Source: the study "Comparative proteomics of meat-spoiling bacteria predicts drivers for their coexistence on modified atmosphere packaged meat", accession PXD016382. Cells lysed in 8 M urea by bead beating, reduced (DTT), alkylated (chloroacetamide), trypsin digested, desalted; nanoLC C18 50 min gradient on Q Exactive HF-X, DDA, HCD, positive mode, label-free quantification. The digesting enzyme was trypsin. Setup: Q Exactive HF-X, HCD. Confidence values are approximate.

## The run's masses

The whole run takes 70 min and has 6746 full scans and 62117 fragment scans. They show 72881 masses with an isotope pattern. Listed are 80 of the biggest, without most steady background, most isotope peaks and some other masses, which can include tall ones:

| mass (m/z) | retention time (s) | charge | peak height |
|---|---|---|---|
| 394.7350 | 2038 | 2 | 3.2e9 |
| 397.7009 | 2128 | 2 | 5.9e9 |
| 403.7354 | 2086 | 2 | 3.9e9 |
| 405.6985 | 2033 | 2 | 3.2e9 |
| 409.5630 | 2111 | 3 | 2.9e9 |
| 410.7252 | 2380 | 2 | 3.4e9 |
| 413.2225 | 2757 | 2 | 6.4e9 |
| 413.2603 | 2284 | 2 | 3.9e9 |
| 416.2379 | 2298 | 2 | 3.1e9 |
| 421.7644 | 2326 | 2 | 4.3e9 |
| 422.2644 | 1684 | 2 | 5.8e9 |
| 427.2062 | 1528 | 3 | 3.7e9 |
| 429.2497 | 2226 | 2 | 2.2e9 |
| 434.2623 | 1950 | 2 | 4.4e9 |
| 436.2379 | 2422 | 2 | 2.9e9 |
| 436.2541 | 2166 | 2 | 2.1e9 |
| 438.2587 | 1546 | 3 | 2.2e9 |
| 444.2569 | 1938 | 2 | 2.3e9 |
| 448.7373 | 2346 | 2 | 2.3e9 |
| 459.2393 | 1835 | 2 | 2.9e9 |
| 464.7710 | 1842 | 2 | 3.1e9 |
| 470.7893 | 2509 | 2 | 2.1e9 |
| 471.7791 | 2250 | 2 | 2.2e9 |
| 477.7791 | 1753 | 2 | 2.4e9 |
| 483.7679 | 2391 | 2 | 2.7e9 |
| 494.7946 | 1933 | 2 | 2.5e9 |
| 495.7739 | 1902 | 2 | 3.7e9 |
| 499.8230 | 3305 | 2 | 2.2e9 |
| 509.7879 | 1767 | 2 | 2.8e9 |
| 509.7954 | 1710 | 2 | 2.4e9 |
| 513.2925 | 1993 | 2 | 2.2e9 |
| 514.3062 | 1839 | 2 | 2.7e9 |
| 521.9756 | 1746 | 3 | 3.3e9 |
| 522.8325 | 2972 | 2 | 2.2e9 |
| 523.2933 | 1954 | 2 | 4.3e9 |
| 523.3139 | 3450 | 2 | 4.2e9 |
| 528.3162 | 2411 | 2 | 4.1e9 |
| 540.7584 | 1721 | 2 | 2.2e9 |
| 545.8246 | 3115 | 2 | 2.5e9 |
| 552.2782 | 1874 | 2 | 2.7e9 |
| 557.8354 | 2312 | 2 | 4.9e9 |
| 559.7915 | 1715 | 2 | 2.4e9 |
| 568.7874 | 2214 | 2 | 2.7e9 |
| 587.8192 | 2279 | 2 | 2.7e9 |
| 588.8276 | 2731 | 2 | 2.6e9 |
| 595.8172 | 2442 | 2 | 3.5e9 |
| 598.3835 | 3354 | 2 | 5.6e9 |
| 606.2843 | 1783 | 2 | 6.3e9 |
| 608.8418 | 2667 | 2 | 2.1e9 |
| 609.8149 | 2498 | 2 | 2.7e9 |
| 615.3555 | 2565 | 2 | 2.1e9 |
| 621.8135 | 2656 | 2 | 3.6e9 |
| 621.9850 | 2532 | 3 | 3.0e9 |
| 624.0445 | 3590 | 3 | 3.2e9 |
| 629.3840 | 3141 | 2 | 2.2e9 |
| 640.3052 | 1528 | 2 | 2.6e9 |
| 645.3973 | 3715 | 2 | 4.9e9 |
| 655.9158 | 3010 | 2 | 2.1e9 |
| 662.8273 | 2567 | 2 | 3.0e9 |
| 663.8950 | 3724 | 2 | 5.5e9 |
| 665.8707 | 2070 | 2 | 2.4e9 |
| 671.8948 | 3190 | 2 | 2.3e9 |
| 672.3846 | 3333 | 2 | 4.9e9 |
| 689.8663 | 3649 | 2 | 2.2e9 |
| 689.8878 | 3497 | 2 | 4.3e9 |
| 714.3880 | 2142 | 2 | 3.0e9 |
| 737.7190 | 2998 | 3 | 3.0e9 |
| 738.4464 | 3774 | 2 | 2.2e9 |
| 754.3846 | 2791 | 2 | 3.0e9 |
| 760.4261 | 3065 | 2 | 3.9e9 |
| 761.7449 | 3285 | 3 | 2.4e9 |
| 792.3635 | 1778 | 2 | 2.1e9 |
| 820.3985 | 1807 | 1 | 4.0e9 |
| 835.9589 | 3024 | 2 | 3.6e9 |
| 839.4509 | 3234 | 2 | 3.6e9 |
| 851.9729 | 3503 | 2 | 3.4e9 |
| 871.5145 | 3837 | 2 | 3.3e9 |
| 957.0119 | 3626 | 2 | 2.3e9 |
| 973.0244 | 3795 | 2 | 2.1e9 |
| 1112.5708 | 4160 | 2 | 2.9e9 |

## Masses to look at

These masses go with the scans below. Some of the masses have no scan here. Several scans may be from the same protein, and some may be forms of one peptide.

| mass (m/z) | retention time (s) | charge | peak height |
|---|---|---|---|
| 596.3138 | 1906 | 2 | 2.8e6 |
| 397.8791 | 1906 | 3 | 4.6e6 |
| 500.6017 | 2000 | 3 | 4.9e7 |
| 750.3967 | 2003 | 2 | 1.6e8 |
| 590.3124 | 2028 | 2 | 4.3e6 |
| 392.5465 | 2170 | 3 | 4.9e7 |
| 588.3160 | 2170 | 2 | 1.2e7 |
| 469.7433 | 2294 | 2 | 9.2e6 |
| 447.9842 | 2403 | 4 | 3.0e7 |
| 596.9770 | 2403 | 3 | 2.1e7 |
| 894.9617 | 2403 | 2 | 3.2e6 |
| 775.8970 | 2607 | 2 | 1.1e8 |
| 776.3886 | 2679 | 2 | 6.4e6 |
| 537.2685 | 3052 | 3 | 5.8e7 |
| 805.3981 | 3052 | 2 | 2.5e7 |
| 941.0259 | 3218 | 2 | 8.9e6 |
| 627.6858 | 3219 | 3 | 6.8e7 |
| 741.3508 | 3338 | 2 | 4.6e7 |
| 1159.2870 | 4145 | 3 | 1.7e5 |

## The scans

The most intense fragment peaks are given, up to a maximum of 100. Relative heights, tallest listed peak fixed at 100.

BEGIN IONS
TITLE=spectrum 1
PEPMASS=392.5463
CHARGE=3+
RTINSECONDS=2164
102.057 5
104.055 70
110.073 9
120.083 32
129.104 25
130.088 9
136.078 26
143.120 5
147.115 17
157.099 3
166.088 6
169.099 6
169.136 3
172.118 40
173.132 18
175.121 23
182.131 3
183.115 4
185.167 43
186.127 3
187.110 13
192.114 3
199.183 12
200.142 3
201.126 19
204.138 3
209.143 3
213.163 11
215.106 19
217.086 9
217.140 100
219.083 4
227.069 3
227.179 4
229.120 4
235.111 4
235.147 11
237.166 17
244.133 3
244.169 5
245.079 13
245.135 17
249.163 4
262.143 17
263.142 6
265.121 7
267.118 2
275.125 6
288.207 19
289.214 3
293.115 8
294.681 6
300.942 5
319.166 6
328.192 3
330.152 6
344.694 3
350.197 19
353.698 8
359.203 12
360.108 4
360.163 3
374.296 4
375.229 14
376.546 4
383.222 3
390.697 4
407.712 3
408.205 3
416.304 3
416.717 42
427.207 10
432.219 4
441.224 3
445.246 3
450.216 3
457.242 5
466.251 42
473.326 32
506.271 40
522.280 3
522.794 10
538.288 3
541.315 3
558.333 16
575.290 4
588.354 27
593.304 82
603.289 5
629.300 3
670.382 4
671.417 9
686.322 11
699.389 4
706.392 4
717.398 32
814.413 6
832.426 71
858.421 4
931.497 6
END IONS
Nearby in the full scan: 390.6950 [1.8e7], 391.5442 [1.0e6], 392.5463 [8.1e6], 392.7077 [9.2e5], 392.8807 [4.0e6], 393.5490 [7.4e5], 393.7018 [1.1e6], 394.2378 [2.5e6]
Interpretation: MLVDEDGKLR (confident, 99%)
From: Leucine--tRNA ligase (leuS, A0AAW8RHJ0)
Peak labels:
* 102.057 = E immonium
* 104.055 = M immonium
* 175.121 = y1
* 185.167 = int(LV-CO)
* 186.127 = int(GK)
* 187.110 = int(VD-CO)
* 200.142 = y3-NH3^2
* 213.163 = int(LV)
* 215.106 = int(VD)
* 217.086 = int(DE-CO)
* 217.140 = a2
* 227.069 = int(DE-H2O)
* 237.166 = y4^2
* 245.079 = int(DE)
* 245.135 = b2
* 288.207 = y2
* 294.681 = y5^2
* 328.192 = int(LVD)
* 350.197 = y6-H2O^2
* 359.203 = y6^2
* 360.108 = int(DED)
* 407.712 = y7-H2O^2
* 408.205 = y7-NH3^2
* 416.304 = y3
* 416.717 = y7^2
* 441.224 = b4-H2O
* 457.242 = y8-H2O^2
* 466.251 = y8^2
* 473.326 = y4
* 522.794 = y9^2
* 588.354 = y5
* 699.389 = y6-H2O
* 717.398 = y6
* 814.413 = y7-H2O
* 832.426 = y7
* 931.497 = y8

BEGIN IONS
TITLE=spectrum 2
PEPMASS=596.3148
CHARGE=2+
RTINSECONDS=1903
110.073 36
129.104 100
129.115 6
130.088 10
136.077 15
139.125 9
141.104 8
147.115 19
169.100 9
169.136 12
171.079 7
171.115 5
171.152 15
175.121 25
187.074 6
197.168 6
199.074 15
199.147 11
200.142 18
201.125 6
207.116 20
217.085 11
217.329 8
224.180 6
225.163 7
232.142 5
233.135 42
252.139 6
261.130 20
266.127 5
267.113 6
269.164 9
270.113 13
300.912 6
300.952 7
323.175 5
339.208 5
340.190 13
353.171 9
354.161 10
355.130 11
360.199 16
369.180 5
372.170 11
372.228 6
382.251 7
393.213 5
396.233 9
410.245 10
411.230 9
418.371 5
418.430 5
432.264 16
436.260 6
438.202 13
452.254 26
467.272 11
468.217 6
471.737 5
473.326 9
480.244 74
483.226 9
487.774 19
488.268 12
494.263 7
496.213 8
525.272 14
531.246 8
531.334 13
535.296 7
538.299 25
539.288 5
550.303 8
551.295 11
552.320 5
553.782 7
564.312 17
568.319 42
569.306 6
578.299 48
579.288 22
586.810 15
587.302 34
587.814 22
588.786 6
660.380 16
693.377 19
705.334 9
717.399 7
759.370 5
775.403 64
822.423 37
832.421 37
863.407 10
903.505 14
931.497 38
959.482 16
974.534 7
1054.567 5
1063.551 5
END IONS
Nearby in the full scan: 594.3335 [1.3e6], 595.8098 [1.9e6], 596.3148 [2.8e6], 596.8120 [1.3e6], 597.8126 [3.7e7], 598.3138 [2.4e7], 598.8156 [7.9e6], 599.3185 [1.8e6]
Compared with scan 1, the neutral mass is about 16.00 Da heavier. Recurring here: that scan's y1, y4, y6, y7 and y8. Moved by the same mass: that scan's b2 to 261.130.
Interpretation: M[+15.9949]LVDEDGKLR (confident, 99%)
From: Leucine--tRNA ligase (leuS, A0AAW8RHJ0)
Peak labels:
* 129.115 = R immonium
* 175.121 = y1
* 233.135 = a2
* 261.130 = b2
* 360.199 = b3
* 411.230 = b4-CH4SO
* 473.326 = y4
* 564.312 = parent-CH4SO^2
* 587.302 = parent-H2O^2
* 717.399 = y6
* 832.421 = y7
* 931.497 = y8

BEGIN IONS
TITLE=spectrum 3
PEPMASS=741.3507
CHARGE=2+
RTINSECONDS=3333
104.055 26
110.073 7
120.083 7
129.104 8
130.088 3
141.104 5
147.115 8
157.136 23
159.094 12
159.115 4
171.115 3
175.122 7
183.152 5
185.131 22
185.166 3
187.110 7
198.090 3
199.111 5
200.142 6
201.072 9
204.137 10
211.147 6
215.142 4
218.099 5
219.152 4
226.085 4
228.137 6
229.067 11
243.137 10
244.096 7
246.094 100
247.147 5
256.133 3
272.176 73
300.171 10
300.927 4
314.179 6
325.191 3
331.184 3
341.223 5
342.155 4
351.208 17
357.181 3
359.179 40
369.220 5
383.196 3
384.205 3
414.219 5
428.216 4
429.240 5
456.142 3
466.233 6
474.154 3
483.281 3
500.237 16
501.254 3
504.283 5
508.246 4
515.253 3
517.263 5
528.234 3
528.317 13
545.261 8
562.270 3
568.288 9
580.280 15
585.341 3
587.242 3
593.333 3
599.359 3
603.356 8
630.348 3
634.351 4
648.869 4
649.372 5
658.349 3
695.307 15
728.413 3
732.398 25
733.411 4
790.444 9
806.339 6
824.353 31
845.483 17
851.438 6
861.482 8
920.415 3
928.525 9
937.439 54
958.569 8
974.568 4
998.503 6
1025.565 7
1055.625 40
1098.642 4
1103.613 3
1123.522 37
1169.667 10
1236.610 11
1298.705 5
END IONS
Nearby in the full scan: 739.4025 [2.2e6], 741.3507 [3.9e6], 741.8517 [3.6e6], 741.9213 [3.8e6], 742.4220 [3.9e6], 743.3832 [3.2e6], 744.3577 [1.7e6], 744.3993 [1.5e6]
Interpretation: MNLWLEDNDFGK (confident, 99%)
From: Leucine--tRNA ligase (leuS, A0AAW8RHJ0)
Peak labels:
* 104.055 = M immonium
* 120.083 = F immonium
* 129.104 = y1-H2O
* 130.088 = y1-NH3
* 147.115 = y1
* 159.094 = W immonium
* 187.110 = y2-NH3
* 200.142 = int(NL-CO)
* 204.137 = y2
* 215.142 = int(LE-CO)
* 218.099 = a2
* 228.137 = int(NL)
* 229.067 = b2-NH3
* 243.137 = int(LE)
* 246.094 = b2
* 331.184 = a3
* 342.155 = b3-NH3
* 351.208 = y3
* 359.179 = b3
* 414.219 = int(NLW)
* 466.233 = y4
* 474.154 = int(EDND)
* 517.263 = a4
* 528.234 = b4-NH3
* 545.261 = b4
* 562.270 = y5-H2O
* 580.280 = y5
* 630.348 = a5
* 658.349 = b5
* 695.307 = y6
* 806.339 = y7-H2O
* 824.353 = y7
* 920.415 = y8-NH3
* 937.439 = y8
* 1123.522 = y9
* 1236.610 = y10

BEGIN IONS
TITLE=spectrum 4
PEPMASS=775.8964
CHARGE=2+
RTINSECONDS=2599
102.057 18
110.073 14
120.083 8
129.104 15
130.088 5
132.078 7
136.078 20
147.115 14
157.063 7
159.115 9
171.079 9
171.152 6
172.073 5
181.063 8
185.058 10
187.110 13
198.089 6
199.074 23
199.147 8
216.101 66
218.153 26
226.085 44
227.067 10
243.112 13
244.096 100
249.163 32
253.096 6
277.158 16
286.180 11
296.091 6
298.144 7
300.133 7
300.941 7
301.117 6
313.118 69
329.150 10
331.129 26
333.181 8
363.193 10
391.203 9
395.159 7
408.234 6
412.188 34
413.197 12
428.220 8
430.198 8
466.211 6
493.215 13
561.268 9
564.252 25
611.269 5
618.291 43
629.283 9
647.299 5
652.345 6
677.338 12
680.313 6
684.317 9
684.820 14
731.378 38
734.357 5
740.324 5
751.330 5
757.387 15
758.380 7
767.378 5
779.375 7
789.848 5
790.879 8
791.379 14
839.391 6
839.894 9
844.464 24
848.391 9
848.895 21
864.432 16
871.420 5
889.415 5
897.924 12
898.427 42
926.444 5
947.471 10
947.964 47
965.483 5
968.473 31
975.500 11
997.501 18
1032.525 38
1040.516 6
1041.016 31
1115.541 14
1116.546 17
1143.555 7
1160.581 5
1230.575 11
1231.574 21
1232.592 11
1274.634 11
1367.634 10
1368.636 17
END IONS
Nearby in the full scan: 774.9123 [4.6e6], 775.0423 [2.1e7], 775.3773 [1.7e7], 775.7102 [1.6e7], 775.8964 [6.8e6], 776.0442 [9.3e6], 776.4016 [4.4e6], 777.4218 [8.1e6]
Interpretation: LYNQGMILGGNNEK (confident, 99%)
From: Leucine--tRNA ligase (leuS, A0AAW8RHJ0)
Peak labels:
* 102.057 = E immonium
* 129.104 = y1-H2O
* 130.088 = y1-NH3
* 136.078 = Y immonium
* 147.115 = y1
* 249.163 = a2
* 277.158 = b2
* 391.203 = b3
* 561.268 = y5
* 618.291 = y6
* 731.378 = y7
* 767.378 = parent-NH3^2
* 844.464 = y8
* 975.500 = y9
* 1032.525 = y10
* 1160.581 = y11
* 1274.634 = y12

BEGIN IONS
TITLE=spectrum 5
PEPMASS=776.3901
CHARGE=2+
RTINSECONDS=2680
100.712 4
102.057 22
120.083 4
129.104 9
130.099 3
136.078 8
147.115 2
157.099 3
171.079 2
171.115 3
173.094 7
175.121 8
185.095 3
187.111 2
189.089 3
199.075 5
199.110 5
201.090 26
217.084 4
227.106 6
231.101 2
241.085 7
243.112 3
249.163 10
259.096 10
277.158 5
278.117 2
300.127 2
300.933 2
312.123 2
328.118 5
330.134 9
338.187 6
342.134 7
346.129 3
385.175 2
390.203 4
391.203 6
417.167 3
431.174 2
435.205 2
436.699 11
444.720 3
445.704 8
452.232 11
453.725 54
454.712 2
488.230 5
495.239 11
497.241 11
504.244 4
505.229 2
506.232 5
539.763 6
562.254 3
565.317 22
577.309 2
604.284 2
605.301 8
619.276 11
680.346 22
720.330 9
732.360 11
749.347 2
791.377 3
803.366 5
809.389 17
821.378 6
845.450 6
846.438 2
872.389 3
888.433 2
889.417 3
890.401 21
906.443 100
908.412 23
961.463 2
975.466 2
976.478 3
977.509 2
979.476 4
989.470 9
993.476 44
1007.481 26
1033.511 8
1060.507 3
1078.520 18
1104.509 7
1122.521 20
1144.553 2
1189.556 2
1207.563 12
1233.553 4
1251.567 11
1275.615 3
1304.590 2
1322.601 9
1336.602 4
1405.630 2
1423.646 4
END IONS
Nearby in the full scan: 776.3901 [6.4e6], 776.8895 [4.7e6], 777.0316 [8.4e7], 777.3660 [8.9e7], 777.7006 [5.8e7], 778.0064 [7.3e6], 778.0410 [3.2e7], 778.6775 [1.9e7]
Compared with scan 4, the neutral mass is about 0.99 Da heavier. The peaks in common include scan 4's b2, b3 and y1. Moved by the same mass: scan 4's y5 to 562.254, y6 to 619.276, y7 to 732.360, y8 to 845.450, y9 to 976.478.
Interpretation: LYNQGMILGGN[+0.9840]NEK (probable, 85%)
From: Leucine--tRNA ligase (leuS, A0AAW8RHJ0)
Peak labels:
* 102.057 = E immonium
* 129.104 = y1-H2O
* 136.078 = Y immonium
* 147.115 = y1
* 249.163 = a2
* 277.158 = b2
* 390.203 = y3
* 391.203 = b3
* 505.229 = y4
* 562.254 = y5
* 619.276 = y6
* 732.360 = y7
* 845.450 = y8
* 976.478 = y9
* 1033.511 = y10
* 1144.553 = b11-H2O
* 1275.615 = y12

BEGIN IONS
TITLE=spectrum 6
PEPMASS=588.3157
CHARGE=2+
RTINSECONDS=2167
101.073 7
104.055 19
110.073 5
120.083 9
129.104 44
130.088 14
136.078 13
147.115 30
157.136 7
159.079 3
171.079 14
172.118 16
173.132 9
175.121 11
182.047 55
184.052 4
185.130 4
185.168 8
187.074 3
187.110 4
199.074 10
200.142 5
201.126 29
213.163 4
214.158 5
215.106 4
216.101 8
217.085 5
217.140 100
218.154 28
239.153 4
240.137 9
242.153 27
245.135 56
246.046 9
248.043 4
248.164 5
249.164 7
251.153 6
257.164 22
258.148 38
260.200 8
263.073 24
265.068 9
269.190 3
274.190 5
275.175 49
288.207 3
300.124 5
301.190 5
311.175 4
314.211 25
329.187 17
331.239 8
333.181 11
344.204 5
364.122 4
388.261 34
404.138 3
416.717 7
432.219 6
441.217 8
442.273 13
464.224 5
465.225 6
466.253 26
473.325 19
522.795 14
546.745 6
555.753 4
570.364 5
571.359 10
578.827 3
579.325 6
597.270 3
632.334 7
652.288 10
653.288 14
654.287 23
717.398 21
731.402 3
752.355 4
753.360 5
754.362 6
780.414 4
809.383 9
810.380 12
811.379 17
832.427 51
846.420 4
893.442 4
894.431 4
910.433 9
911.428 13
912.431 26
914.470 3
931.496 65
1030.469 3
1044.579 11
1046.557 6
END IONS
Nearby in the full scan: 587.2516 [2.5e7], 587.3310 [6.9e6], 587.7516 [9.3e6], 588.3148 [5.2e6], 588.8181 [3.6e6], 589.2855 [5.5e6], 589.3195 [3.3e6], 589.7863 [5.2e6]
Same neutral mass as scan 1, in a different charge state and at about the same time. Shared peaks include scan 1's y2, y4, y6, y7, y7^2, y8, y8^2 and y9^2.
Interpretation: MLVDEDGKLR (confident, 99%)
From: Leucine--tRNA ligase (leuS, A0AAW8RHJ0)
Peak labels:
* 104.055 = M immonium
* 175.121 = y1
* 217.140 = a2
* 245.135 = b2
* 288.207 = y2
* 344.204 = b3
* 416.717 = y7^2
* 466.253 = y8^2
* 473.325 = y4
* 522.795 = y9^2
* 717.398 = y6
* 832.427 = y7
* 914.470 = y8-NH3
* 931.496 = y8
* 1044.579 = y9

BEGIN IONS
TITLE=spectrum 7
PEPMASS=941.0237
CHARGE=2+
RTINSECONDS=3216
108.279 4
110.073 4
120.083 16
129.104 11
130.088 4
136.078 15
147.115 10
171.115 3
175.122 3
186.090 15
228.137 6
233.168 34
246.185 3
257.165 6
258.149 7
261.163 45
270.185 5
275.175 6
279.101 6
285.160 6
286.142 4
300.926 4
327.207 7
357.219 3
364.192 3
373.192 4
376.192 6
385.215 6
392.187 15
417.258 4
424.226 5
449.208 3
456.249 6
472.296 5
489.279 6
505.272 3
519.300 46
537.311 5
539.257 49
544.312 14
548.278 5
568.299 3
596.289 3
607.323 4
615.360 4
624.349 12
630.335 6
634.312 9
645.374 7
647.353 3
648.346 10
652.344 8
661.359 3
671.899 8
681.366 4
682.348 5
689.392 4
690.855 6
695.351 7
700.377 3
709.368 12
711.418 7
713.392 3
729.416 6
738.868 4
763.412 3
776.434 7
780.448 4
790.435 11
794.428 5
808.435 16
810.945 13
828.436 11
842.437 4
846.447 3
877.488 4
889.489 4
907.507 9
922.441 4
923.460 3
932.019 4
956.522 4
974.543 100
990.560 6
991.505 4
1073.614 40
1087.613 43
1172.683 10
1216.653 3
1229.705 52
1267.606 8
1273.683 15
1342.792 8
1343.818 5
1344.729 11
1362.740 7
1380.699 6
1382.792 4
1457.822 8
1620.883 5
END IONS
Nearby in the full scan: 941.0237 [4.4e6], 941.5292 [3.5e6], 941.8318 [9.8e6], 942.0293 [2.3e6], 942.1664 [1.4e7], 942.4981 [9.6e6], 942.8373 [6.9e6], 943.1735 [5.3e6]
Interpretation: FLYDIGVVPTKEPFQK (probable, 85%); else FLYDLGVVPTKEPFQK (unlikely, 15%)
I/L variants: identical fragment masses.
From: Leucine--tRNA ligase (leuS, A0AAW8RHJ0)
Peak labels (top candidate):
* 120.083 = F immonium
* 129.104 = y1-H2O
* 130.088 = y1-NH3
* 136.078 = Y immonium
* 147.115 = y1
* 171.115 = int(IG)
* 233.168 = a2
* 257.165 = y2-H2O
* 258.149 = y2-NH3
* 261.163 = b2
* 270.185 = int(IGV)
* 275.175 = y2
* 279.101 = int(YD)
* 286.142 = int(DIG)
* 327.207 = int(PTK)
* 373.192 = int(PFQ)
* 385.215 = int(DIGV)
* 392.187 = int(LYD)
* 424.226 = b3
* 449.208 = int(YDIG)
* 456.249 = int(PTKE)
* 505.272 = int(LYDI)
* 519.300 = y4
* 537.311 = y9^2
* 539.257 = b4
* 615.360 = y11^2
* 624.349 = a5
* 630.335 = y5-H2O
* 648.346 = y5
* 652.344 = b5
* 671.899 = y12^2
* 681.366 = a6
* 700.377 = int(PTKEPF)
* 709.368 = b6
* 729.416 = y13^2
* 776.434 = y6
* 808.435 = b7
* 810.945 = y14^2
* 877.488 = y7
* 889.489 = b8-H2O
* 907.507 = b8
* 932.019 = parent-H2O^2
* 974.543 = y8
* 1073.614 = y9
* 1172.683 = y10
* 1229.705 = y11
* 1342.792 = y12
* 1344.729 = b12-H2O
* 1362.740 = b12
* 1457.822 = y13
* 1620.883 = y14

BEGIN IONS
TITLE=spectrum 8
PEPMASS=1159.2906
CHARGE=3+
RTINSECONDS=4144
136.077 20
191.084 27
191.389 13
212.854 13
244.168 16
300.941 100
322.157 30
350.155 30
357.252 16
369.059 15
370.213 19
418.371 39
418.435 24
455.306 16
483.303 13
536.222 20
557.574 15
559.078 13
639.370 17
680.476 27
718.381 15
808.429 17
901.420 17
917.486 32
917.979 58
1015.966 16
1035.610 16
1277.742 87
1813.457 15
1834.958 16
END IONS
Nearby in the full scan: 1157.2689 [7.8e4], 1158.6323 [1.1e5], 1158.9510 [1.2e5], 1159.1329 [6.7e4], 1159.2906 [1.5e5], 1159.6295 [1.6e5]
Interpretation: YWGEPIPVIHWEDGTTTTLPEEELPLLLPK at M+2 (possible, 60%)
From: Leucine--tRNA ligase (leuS, A0AAW8RHJ0), if the peptide is right
Peak labels:
* 136.077 = Y immonium
* 244.168 = y2
* 322.157 = a2
* 350.155 = b2
* 357.252 = y3
* 536.222 = b4
* 639.370 = y11^2
* 680.476 = y6
* 1277.742 = y11

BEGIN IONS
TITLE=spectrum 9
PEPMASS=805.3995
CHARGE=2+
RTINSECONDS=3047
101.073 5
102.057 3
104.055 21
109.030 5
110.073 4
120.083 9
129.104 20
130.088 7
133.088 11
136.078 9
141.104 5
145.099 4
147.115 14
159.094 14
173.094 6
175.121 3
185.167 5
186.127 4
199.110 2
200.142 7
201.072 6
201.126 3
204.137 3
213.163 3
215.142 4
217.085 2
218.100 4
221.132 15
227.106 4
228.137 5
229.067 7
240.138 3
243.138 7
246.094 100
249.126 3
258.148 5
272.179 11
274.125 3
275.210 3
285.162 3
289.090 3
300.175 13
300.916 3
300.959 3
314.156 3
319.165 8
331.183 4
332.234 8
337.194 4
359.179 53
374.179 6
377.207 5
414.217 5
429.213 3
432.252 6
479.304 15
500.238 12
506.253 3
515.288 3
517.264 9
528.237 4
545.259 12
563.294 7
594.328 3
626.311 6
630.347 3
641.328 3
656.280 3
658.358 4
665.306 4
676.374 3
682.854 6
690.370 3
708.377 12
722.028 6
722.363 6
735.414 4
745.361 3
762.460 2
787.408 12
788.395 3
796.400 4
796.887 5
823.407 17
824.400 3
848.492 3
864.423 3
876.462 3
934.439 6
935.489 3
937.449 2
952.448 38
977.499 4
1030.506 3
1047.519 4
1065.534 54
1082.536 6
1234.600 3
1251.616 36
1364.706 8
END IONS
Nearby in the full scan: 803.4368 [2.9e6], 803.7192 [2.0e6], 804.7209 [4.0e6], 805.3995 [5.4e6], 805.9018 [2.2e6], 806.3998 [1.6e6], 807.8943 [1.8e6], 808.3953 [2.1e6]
Relative to scan 3, this peptide measures about 128.10 Da heavier. Recurring here: that scan's b2, b3, b4 and y1. Moved by the same mass: scan 3's y2 to 332.234 (y3 here), y3 to 479.304 (y4 here), y4 to 594.328 (y5 here), y5 to 708.377 (y6 here), y6 to 823.407 (y7 here).
Interpretation: MNLWLEDNDFGKK (confident, 99%)
From: Leucine--tRNA ligase (leuS, A0AAW8RHJ0)
Peak labels:
* 102.057 = E immonium
* 104.055 = M immonium
* 120.083 = F immonium
* 129.104 = y1-H2O
* 130.088 = y1-NH3
* 147.115 = y1
* 159.094 = W immonium
* 186.127 = int(GK)
* 200.142 = int(NL-CO)
* 215.142 = int(LE-CO)
* 218.100 = a2
* 228.137 = int(NL)
* 229.067 = b2-NH3
* 243.138 = int(LE)
* 246.094 = b2
* 272.179 = int(LW-CO)
* 275.210 = y2
* 300.175 = int(LW)
* 331.183 = a3
* 332.234 = y3
* 359.179 = b3
* 414.217 = int(NLW)
* 479.304 = y4
* 517.264 = a4
* 528.237 = b4-NH3
* 545.259 = b4
* 594.328 = y5
* 626.311 = y10^2
* 682.854 = y11^2
* 690.370 = y6-H2O
* 708.377 = y6
* 796.400 = parent-H2O^2
* 796.887 = parent-NH3^2
* 823.407 = y7
* 934.439 = y8-H2O
* 952.448 = y8
* 1047.519 = y9-H2O
* 1065.534 = y9
* 1234.600 = y10-NH3
* 1251.616 = y10
* 1364.706 = y11

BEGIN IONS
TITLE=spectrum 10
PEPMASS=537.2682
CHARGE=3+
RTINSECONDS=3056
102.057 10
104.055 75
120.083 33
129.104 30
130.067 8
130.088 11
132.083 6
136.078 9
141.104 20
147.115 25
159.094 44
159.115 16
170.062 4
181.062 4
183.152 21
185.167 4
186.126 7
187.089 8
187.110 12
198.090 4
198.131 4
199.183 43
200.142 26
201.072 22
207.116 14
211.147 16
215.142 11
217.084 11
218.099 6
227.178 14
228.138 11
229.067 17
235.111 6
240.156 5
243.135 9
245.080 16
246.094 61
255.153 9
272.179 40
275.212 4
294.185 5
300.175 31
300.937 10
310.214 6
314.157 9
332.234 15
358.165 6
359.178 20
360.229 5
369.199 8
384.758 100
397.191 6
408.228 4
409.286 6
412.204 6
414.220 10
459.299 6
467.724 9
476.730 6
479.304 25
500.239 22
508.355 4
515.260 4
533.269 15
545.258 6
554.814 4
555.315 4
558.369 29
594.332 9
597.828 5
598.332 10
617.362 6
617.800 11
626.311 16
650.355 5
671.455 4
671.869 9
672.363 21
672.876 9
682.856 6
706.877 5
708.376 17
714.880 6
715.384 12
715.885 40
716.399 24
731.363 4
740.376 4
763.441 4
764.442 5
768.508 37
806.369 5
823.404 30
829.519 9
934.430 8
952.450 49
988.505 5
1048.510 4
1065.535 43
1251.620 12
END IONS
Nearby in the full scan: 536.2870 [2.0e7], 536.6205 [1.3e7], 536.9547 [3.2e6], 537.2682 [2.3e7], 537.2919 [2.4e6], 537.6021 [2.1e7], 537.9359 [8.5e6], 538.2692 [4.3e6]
The same neutral mass as scan 9, at another charge and at about the same time. The peaks in common include scan 9's y5, y6, y7, y8, y9, y10, y10^2 and y11^2.
Interpretation: MNLWLEDNDFGKK (confident, 99%)
From: Leucine--tRNA ligase (leuS, A0AAW8RHJ0)
Peak labels:
* 102.057 = E immonium
* 104.055 = M immonium
* 120.083 = F immonium
* 129.104 = y1-H2O
* 130.088 = y1-NH3
* 147.115 = y1
* 159.094 = W immonium
* 218.099 = a2
* 229.067 = b2-NH3
* 240.156 = y4^2
* 246.094 = b2
* 275.212 = y2
* 332.234 = y3
* 358.165 = int(LED)
* 359.178 = b3
* 412.204 = y7^2
* 414.220 = int(NLW)
* 467.724 = y8-H2O^2
* 476.730 = y8^2
* 479.304 = y4
* 533.269 = y9^2
* 545.258 = b4
* 594.332 = y5
* 617.800 = y10-NH3^2
* 626.311 = y10^2
* 682.856 = y11^2
* 708.376 = y6
* 731.363 = y12-NH3^2
* 823.404 = y7
* 934.430 = y8-H2O
* 952.450 = y8
* 1048.510 = y9-NH3
* 1065.535 = y9
* 1251.620 = y10

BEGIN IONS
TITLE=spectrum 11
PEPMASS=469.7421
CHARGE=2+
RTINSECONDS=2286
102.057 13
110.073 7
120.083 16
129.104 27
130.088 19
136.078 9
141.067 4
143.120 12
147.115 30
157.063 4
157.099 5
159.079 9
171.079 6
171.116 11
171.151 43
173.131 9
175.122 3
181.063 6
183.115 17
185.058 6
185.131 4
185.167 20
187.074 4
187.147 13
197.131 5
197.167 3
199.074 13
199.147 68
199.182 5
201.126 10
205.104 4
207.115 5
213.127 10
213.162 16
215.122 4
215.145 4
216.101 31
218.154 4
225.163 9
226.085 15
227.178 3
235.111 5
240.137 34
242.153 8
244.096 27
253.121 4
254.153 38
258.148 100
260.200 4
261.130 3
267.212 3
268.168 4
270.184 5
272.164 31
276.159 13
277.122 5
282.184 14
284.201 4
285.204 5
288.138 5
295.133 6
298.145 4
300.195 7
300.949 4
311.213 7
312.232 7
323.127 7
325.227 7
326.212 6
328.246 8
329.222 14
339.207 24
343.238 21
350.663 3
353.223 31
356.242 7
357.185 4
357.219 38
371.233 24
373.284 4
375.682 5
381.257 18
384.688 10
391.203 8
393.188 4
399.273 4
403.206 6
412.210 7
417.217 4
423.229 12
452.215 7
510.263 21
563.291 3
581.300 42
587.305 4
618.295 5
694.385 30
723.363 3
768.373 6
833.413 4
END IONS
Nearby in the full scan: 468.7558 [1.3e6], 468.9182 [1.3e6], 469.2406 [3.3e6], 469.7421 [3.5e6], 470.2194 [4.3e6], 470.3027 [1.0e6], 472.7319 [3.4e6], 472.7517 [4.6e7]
Interpretation: NELASFEK at M+1 (confident, 99%)
From: Leucine--tRNA ligase (leuS, A0AAW8RHJ0)
Peak labels:
* 102.057 = E immonium
* 120.083 = F immonium
* 129.104 = y1-H2O
* 130.088 = y1-NH3
* 147.115 = y1
* 216.101 = a2
* 226.085 = b2-H2O
* 244.096 = b2
* 254.153 = int(LAS-H2O)
* 258.148 = y2-H2O
* 272.164 = int(LAS)
* 276.159 = y2
* 357.185 = b3
* 423.229 = y3
* 510.263 = y4
* 563.291 = y5-H2O
* 581.300 = y5
* 694.385 = y6

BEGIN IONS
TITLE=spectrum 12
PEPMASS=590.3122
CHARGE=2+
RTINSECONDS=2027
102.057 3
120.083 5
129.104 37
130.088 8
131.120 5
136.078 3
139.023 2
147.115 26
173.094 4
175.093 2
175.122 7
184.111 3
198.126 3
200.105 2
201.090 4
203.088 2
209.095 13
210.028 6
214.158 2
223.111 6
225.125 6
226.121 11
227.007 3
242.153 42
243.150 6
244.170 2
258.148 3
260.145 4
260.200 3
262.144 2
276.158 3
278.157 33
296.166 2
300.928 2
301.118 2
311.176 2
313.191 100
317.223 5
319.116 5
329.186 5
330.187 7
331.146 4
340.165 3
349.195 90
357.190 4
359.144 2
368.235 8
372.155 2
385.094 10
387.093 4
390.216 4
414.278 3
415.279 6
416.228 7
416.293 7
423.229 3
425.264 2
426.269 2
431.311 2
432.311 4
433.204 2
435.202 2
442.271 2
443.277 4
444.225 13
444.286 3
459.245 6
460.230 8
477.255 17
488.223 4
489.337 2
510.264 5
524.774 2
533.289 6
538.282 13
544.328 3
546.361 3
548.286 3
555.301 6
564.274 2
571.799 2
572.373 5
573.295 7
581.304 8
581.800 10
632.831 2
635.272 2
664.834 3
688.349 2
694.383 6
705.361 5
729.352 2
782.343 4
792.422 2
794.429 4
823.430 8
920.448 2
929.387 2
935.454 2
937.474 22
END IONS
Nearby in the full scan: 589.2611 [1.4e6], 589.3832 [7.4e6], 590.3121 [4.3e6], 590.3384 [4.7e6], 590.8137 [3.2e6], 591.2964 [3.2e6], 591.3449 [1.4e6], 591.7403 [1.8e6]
Interpretation: NKNELASFEK (confident, 99%)
From: Leucine--tRNA ligase (leuS, A0AAW8RHJ0)
Peak labels:
* 102.057 = E immonium
* 120.083 = F immonium
* 129.104 = y1-H2O
* 130.088 = y1-NH3
* 147.115 = y1
* 226.121 = b2-NH3
* 243.150 = b2
* 258.148 = y2-H2O
* 276.158 = y2
* 340.165 = b3-NH3
* 357.190 = b3
* 423.229 = y3
* 444.225 = b8-NH3^2
* 460.230 = y8-H2O^2
* 510.264 = y4
* 524.774 = y9-NH3^2
* 533.289 = y9^2
* 564.274 = y5-NH3
* 581.304 = y5
* 581.800 = parent-NH3^2
* 694.383 = y6
* 823.430 = y7
* 920.448 = y8-NH3
* 937.474 = y8

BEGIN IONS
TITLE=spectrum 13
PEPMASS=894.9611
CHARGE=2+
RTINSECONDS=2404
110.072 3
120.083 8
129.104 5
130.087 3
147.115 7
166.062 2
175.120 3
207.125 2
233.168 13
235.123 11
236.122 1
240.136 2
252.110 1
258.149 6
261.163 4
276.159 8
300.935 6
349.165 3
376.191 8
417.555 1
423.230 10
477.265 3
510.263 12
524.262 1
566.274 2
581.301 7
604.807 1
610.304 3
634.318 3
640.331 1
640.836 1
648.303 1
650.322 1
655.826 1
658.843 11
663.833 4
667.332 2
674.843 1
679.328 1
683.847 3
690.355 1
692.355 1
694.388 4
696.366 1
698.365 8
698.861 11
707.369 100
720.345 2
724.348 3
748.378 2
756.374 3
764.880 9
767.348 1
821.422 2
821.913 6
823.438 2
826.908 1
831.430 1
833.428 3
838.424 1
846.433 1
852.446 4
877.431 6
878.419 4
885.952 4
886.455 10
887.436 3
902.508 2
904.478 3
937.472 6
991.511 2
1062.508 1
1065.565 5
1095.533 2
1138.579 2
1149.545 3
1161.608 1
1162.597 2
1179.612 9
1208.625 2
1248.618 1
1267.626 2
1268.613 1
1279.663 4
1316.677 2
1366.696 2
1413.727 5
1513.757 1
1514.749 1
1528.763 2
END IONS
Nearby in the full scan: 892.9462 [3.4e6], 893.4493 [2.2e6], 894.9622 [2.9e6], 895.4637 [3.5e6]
Against scan 12, this peptide measures about 609.30 Da heavier. Recurring here: that scan's y1, y2, y3, y4, y5, y6, y7 and y8. Shifted by that mass: that scan's b2 to 852.446 (b7 here).
Interpretation: FIDPHNKNELASFEK (confident, 99%)
From: Leucine--tRNA ligase (leuS, A0AAW8RHJ0)
Peak labels:
* 110.072 = H immonium
* 120.083 = F immonium
* 129.104 = y1-H2O
* 130.087 = y1-NH3
* 147.115 = y1
* 207.125 = int(PH-CO)
* 233.168 = a2
* 235.123 = int(PH)
* 252.110 = int(HN)
* 258.149 = y2-H2O
* 261.163 = b2
* 276.159 = y2
* 349.165 = int(PHN)
* 376.191 = b3
* 423.230 = y3
* 477.265 = int(PHNK)
* 510.263 = y4
* 581.301 = y5
* 604.807 = b10^2
* 610.304 = b5
* 640.331 = b11^2
* 640.836 = b11^2 isotope
* 650.322 = y11-NH3^2
* 658.843 = y11^2
* 674.843 = b12-H2O^2
* 683.847 = b12^2
* 694.388 = y6
* 698.365 = y12-H2O^2
* 698.861 = y12-NH3^2
* 707.369 = y12^2
* 724.348 = b6
* 748.378 = b13-H2O^2
* 756.374 = y13-NH3^2
* 764.880 = y13^2
* 821.422 = y14^2
* 821.913 = b14^2
* 823.438 = y7
* 852.446 = b7
* 885.952 = parent-H2O^2
* 886.455 = parent-NH3^2
* 937.472 = y8
* 1065.565 = y9
* 1095.533 = b9
* 1161.608 = y10-H2O
* 1162.597 = y10-NH3
* 1179.612 = y10
* 1208.625 = b10
* 1279.663 = b11
* 1316.677 = y11
* 1366.696 = b12
* 1413.727 = y12
* 1513.757 = b13
* 1514.749 = b13 isotope
* 1528.763 = y13

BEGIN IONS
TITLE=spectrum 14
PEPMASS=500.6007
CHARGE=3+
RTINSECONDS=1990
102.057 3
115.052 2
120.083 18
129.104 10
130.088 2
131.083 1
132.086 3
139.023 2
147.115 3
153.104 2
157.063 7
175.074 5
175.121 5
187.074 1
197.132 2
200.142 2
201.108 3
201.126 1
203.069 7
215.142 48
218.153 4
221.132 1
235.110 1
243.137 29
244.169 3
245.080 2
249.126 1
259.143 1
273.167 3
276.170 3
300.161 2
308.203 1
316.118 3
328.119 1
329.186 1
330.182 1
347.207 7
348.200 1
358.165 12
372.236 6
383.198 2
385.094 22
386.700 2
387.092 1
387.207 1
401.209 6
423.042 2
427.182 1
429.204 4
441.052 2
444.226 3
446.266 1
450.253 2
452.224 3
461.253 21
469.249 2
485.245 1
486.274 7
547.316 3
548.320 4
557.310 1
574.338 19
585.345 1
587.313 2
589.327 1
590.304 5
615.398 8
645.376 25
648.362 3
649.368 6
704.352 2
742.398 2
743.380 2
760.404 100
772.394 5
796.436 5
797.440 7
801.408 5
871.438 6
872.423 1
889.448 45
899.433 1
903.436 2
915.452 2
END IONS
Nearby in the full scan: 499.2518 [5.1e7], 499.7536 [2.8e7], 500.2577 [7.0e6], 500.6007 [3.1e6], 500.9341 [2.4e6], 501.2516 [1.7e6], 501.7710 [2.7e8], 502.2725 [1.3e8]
Interpretation: SKGNVVNPDDVVEK (probable, 90%)
From: Leucine--tRNA ligase (leuS, A0AAW8RHJ0)
Peak labels:
* 102.057 = E immonium
* 129.104 = y1-H2O
* 130.088 = y1-NH3
* 147.115 = y1
* 387.207 = b4
* 401.209 = y7^2
* 469.249 = b5-NH3
* 486.274 = b5
* 585.345 = b6
* 589.327 = y5
* 704.352 = y6
* 796.436 = b8
* 801.408 = y7
* 915.452 = y8

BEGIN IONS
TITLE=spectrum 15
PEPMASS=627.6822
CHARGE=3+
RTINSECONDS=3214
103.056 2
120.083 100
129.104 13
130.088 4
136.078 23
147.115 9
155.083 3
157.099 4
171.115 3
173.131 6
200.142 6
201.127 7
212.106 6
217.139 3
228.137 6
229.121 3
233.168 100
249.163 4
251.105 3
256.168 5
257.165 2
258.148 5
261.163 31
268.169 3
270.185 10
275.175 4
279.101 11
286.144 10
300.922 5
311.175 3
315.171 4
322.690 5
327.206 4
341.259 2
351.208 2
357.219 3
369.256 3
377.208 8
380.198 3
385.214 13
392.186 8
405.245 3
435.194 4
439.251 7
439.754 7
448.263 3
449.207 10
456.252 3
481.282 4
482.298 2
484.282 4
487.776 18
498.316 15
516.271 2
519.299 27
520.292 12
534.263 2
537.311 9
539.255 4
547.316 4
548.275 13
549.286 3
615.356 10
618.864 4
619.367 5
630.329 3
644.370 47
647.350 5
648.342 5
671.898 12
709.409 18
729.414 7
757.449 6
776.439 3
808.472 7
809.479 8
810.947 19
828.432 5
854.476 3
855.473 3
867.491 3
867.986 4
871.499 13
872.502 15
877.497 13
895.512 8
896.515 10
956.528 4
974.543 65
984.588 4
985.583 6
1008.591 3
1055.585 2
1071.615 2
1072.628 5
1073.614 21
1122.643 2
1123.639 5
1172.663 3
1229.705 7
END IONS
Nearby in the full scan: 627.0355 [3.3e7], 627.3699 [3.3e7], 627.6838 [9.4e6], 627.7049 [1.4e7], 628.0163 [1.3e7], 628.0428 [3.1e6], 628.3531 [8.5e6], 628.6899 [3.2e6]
The same neutral mass as scan 7, in a different charge state and at about the same time. Shared peaks include scan 7's y8, y9, y9^2, y11, y11^2, y12^2, y13^2 and y14^2.
Interpretation: FLYDIGVVPTKEPFQK (likely, 80%); else FLYDLGVVPTKEPFQK (unlikely, 10%)
I/L variants: identical fragment masses.
From: Leucine--tRNA ligase (leuS, A0AAW8RHJ0)
Peak labels (top candidate):
* 120.083 = F immonium
* 129.104 = y1-H2O
* 130.088 = y1-NH3
* 136.078 = Y immonium
* 147.115 = y1
* 157.099 = int(GV)
* 171.115 = int(IG)
* 201.127 = int(DI-CO)
* 229.121 = int(DI)
* 233.168 = a2
* 251.105 = int(YD-CO)
* 256.168 = int(GVV)
* 257.165 = y2-H2O
* 258.148 = y2-NH3
* 261.163 = b2
* 270.185 = int(IGV)
* 275.175 = y2
* 279.101 = int(YD)
* 286.144 = int(DIG)
* 327.206 = int(PTK)
* 369.256 = int(IGVV)
* 385.214 = int(DIGV)
* 392.186 = int(LYD)
* 439.251 = y7^2
* 439.754 = y7^2 isotope
* 449.207 = int(YDIG)
* 456.252 = int(PTKE)
* 487.776 = y8^2
* 519.299 = y4
* 537.311 = y9^2
* 539.255 = b4
* 615.356 = y11^2
* 630.329 = y5-H2O
* 648.342 = y5
* 671.898 = y12^2
* 729.414 = y13^2
* 776.439 = y6
* 810.947 = y14^2
* 867.491 = y15^2
* 867.986 = y15^2 isotope
* 877.497 = y7
* 956.528 = y8-H2O
* 974.543 = y8
* 1073.614 = y9
* 1229.705 = y11
Probably co-isolated: KGVNVPNVSINLPGITEK [z=3] - y3 377.208, y5 547.316, y6 644.370, b7 709.409, b8 808.472, y8 871.499, b9 895.512, y9 984.588, b10 1008.591, y10 1071.615, b11 1122.643

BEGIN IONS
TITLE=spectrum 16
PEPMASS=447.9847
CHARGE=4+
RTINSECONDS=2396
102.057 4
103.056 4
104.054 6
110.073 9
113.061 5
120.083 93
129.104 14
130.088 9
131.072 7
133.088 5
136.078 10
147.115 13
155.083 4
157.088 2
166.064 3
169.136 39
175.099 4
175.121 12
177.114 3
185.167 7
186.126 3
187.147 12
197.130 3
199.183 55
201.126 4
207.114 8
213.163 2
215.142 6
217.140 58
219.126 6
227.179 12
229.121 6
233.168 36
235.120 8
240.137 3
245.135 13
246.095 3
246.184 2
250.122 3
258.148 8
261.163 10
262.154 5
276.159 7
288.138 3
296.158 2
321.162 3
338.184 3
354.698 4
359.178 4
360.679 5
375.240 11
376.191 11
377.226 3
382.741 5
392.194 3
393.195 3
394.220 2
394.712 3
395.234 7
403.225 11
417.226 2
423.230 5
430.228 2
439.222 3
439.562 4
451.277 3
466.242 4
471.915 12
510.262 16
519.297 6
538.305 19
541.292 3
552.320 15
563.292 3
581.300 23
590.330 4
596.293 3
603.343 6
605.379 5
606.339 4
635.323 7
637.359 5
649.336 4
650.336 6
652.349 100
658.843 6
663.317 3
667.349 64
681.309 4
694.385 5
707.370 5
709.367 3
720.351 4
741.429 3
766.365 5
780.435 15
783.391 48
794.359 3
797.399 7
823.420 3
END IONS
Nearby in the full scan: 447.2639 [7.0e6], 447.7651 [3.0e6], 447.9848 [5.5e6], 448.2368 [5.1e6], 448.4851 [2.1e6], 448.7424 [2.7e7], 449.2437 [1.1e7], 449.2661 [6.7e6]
Same neutral mass as scan 13, at another charge and at about the same time. Shared peaks include that scan's y1, y2, y3, y4, y5, y6, y11^2 and y12^2.
Interpretation: FIDPHNKNELASFEK (confident, 99%)
From: Leucine--tRNA ligase (leuS, A0AAW8RHJ0)
Peak labels:
* 102.057 = E immonium
* 110.073 = H immonium
* 120.083 = F immonium
* 129.104 = y1-H2O
* 130.088 = y1-NH3
* 147.115 = y1
* 233.168 = a2
* 258.148 = y2-H2O
* 261.163 = b2
* 276.159 = y2
* 376.191 = b3
* 423.230 = y3
* 439.562 = y11^3
* 471.915 = y12^3
* 510.262 = y4
* 563.292 = y5-H2O
* 581.300 = y5
* 658.843 = y11^2
* 694.385 = y6
* 707.370 = y12^2
* 720.351 = int(PHNKNE)
Probably co-isolated: IMNYLSR [z=2] - y1 175.121, b2 245.135, y2 262.154, b3 359.178, y3 375.240, y4 538.305, y5 652.349, y6 783.391

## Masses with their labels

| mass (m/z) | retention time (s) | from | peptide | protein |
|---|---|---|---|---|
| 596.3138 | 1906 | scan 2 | M[+15.9949]LVDEDGKLR | leuS |
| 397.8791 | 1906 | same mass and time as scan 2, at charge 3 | M[+15.9949]LVDEDGKLR | leuS |
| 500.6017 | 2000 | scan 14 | SKGNVVNPDDVVEK | leuS |
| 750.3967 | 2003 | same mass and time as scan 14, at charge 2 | SKGNVVNPDDVVEK | leuS |
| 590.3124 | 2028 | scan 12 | NKNELASFEK | leuS |
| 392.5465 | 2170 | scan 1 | MLVDEDGKLR | leuS |
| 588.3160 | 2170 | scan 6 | MLVDEDGKLR | leuS |
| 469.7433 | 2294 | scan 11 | NELASFEK at M+1 | leuS |
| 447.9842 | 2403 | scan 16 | FIDPHNKNELASFEK | leuS |
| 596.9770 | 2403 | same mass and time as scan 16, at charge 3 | FIDPHNKNELASFEK | leuS |
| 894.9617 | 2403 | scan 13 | FIDPHNKNELASFEK | leuS |
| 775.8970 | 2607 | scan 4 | LYNQGMILGGNNEK | leuS |
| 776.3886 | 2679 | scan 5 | LYNQGMILGGN[+0.9840]NEK | leuS |
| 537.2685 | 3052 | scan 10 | MNLWLEDNDFGKK | leuS |
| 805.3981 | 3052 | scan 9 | MNLWLEDNDFGKK | leuS |
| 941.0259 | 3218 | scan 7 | FLYDIGVVPTKEPFQK | leuS |
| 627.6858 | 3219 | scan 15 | FLYDIGVVPTKEPFQK (I or L uncertain) | leuS |
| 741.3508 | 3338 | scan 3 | MNLWLEDNDFGK | leuS |
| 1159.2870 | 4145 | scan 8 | YWGEPIPVIHWEDGTTTTLPEEELPLLLPK at M+2 (uncertain) | leuS, if the peptide is right |

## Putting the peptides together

- Scans 1, 2, 3, 4, 5, 6, 7, 9, 10, 11, 12, 13, 14, 15 and 16: 9 peptides of Leucine--tRNA ligase (leuS, A0AAW8RHJ0). These scans cover residues 394-406, 503-517, 547-576, 580-593 and 633-642 of its 804 residues. Scan 8 may belong here too.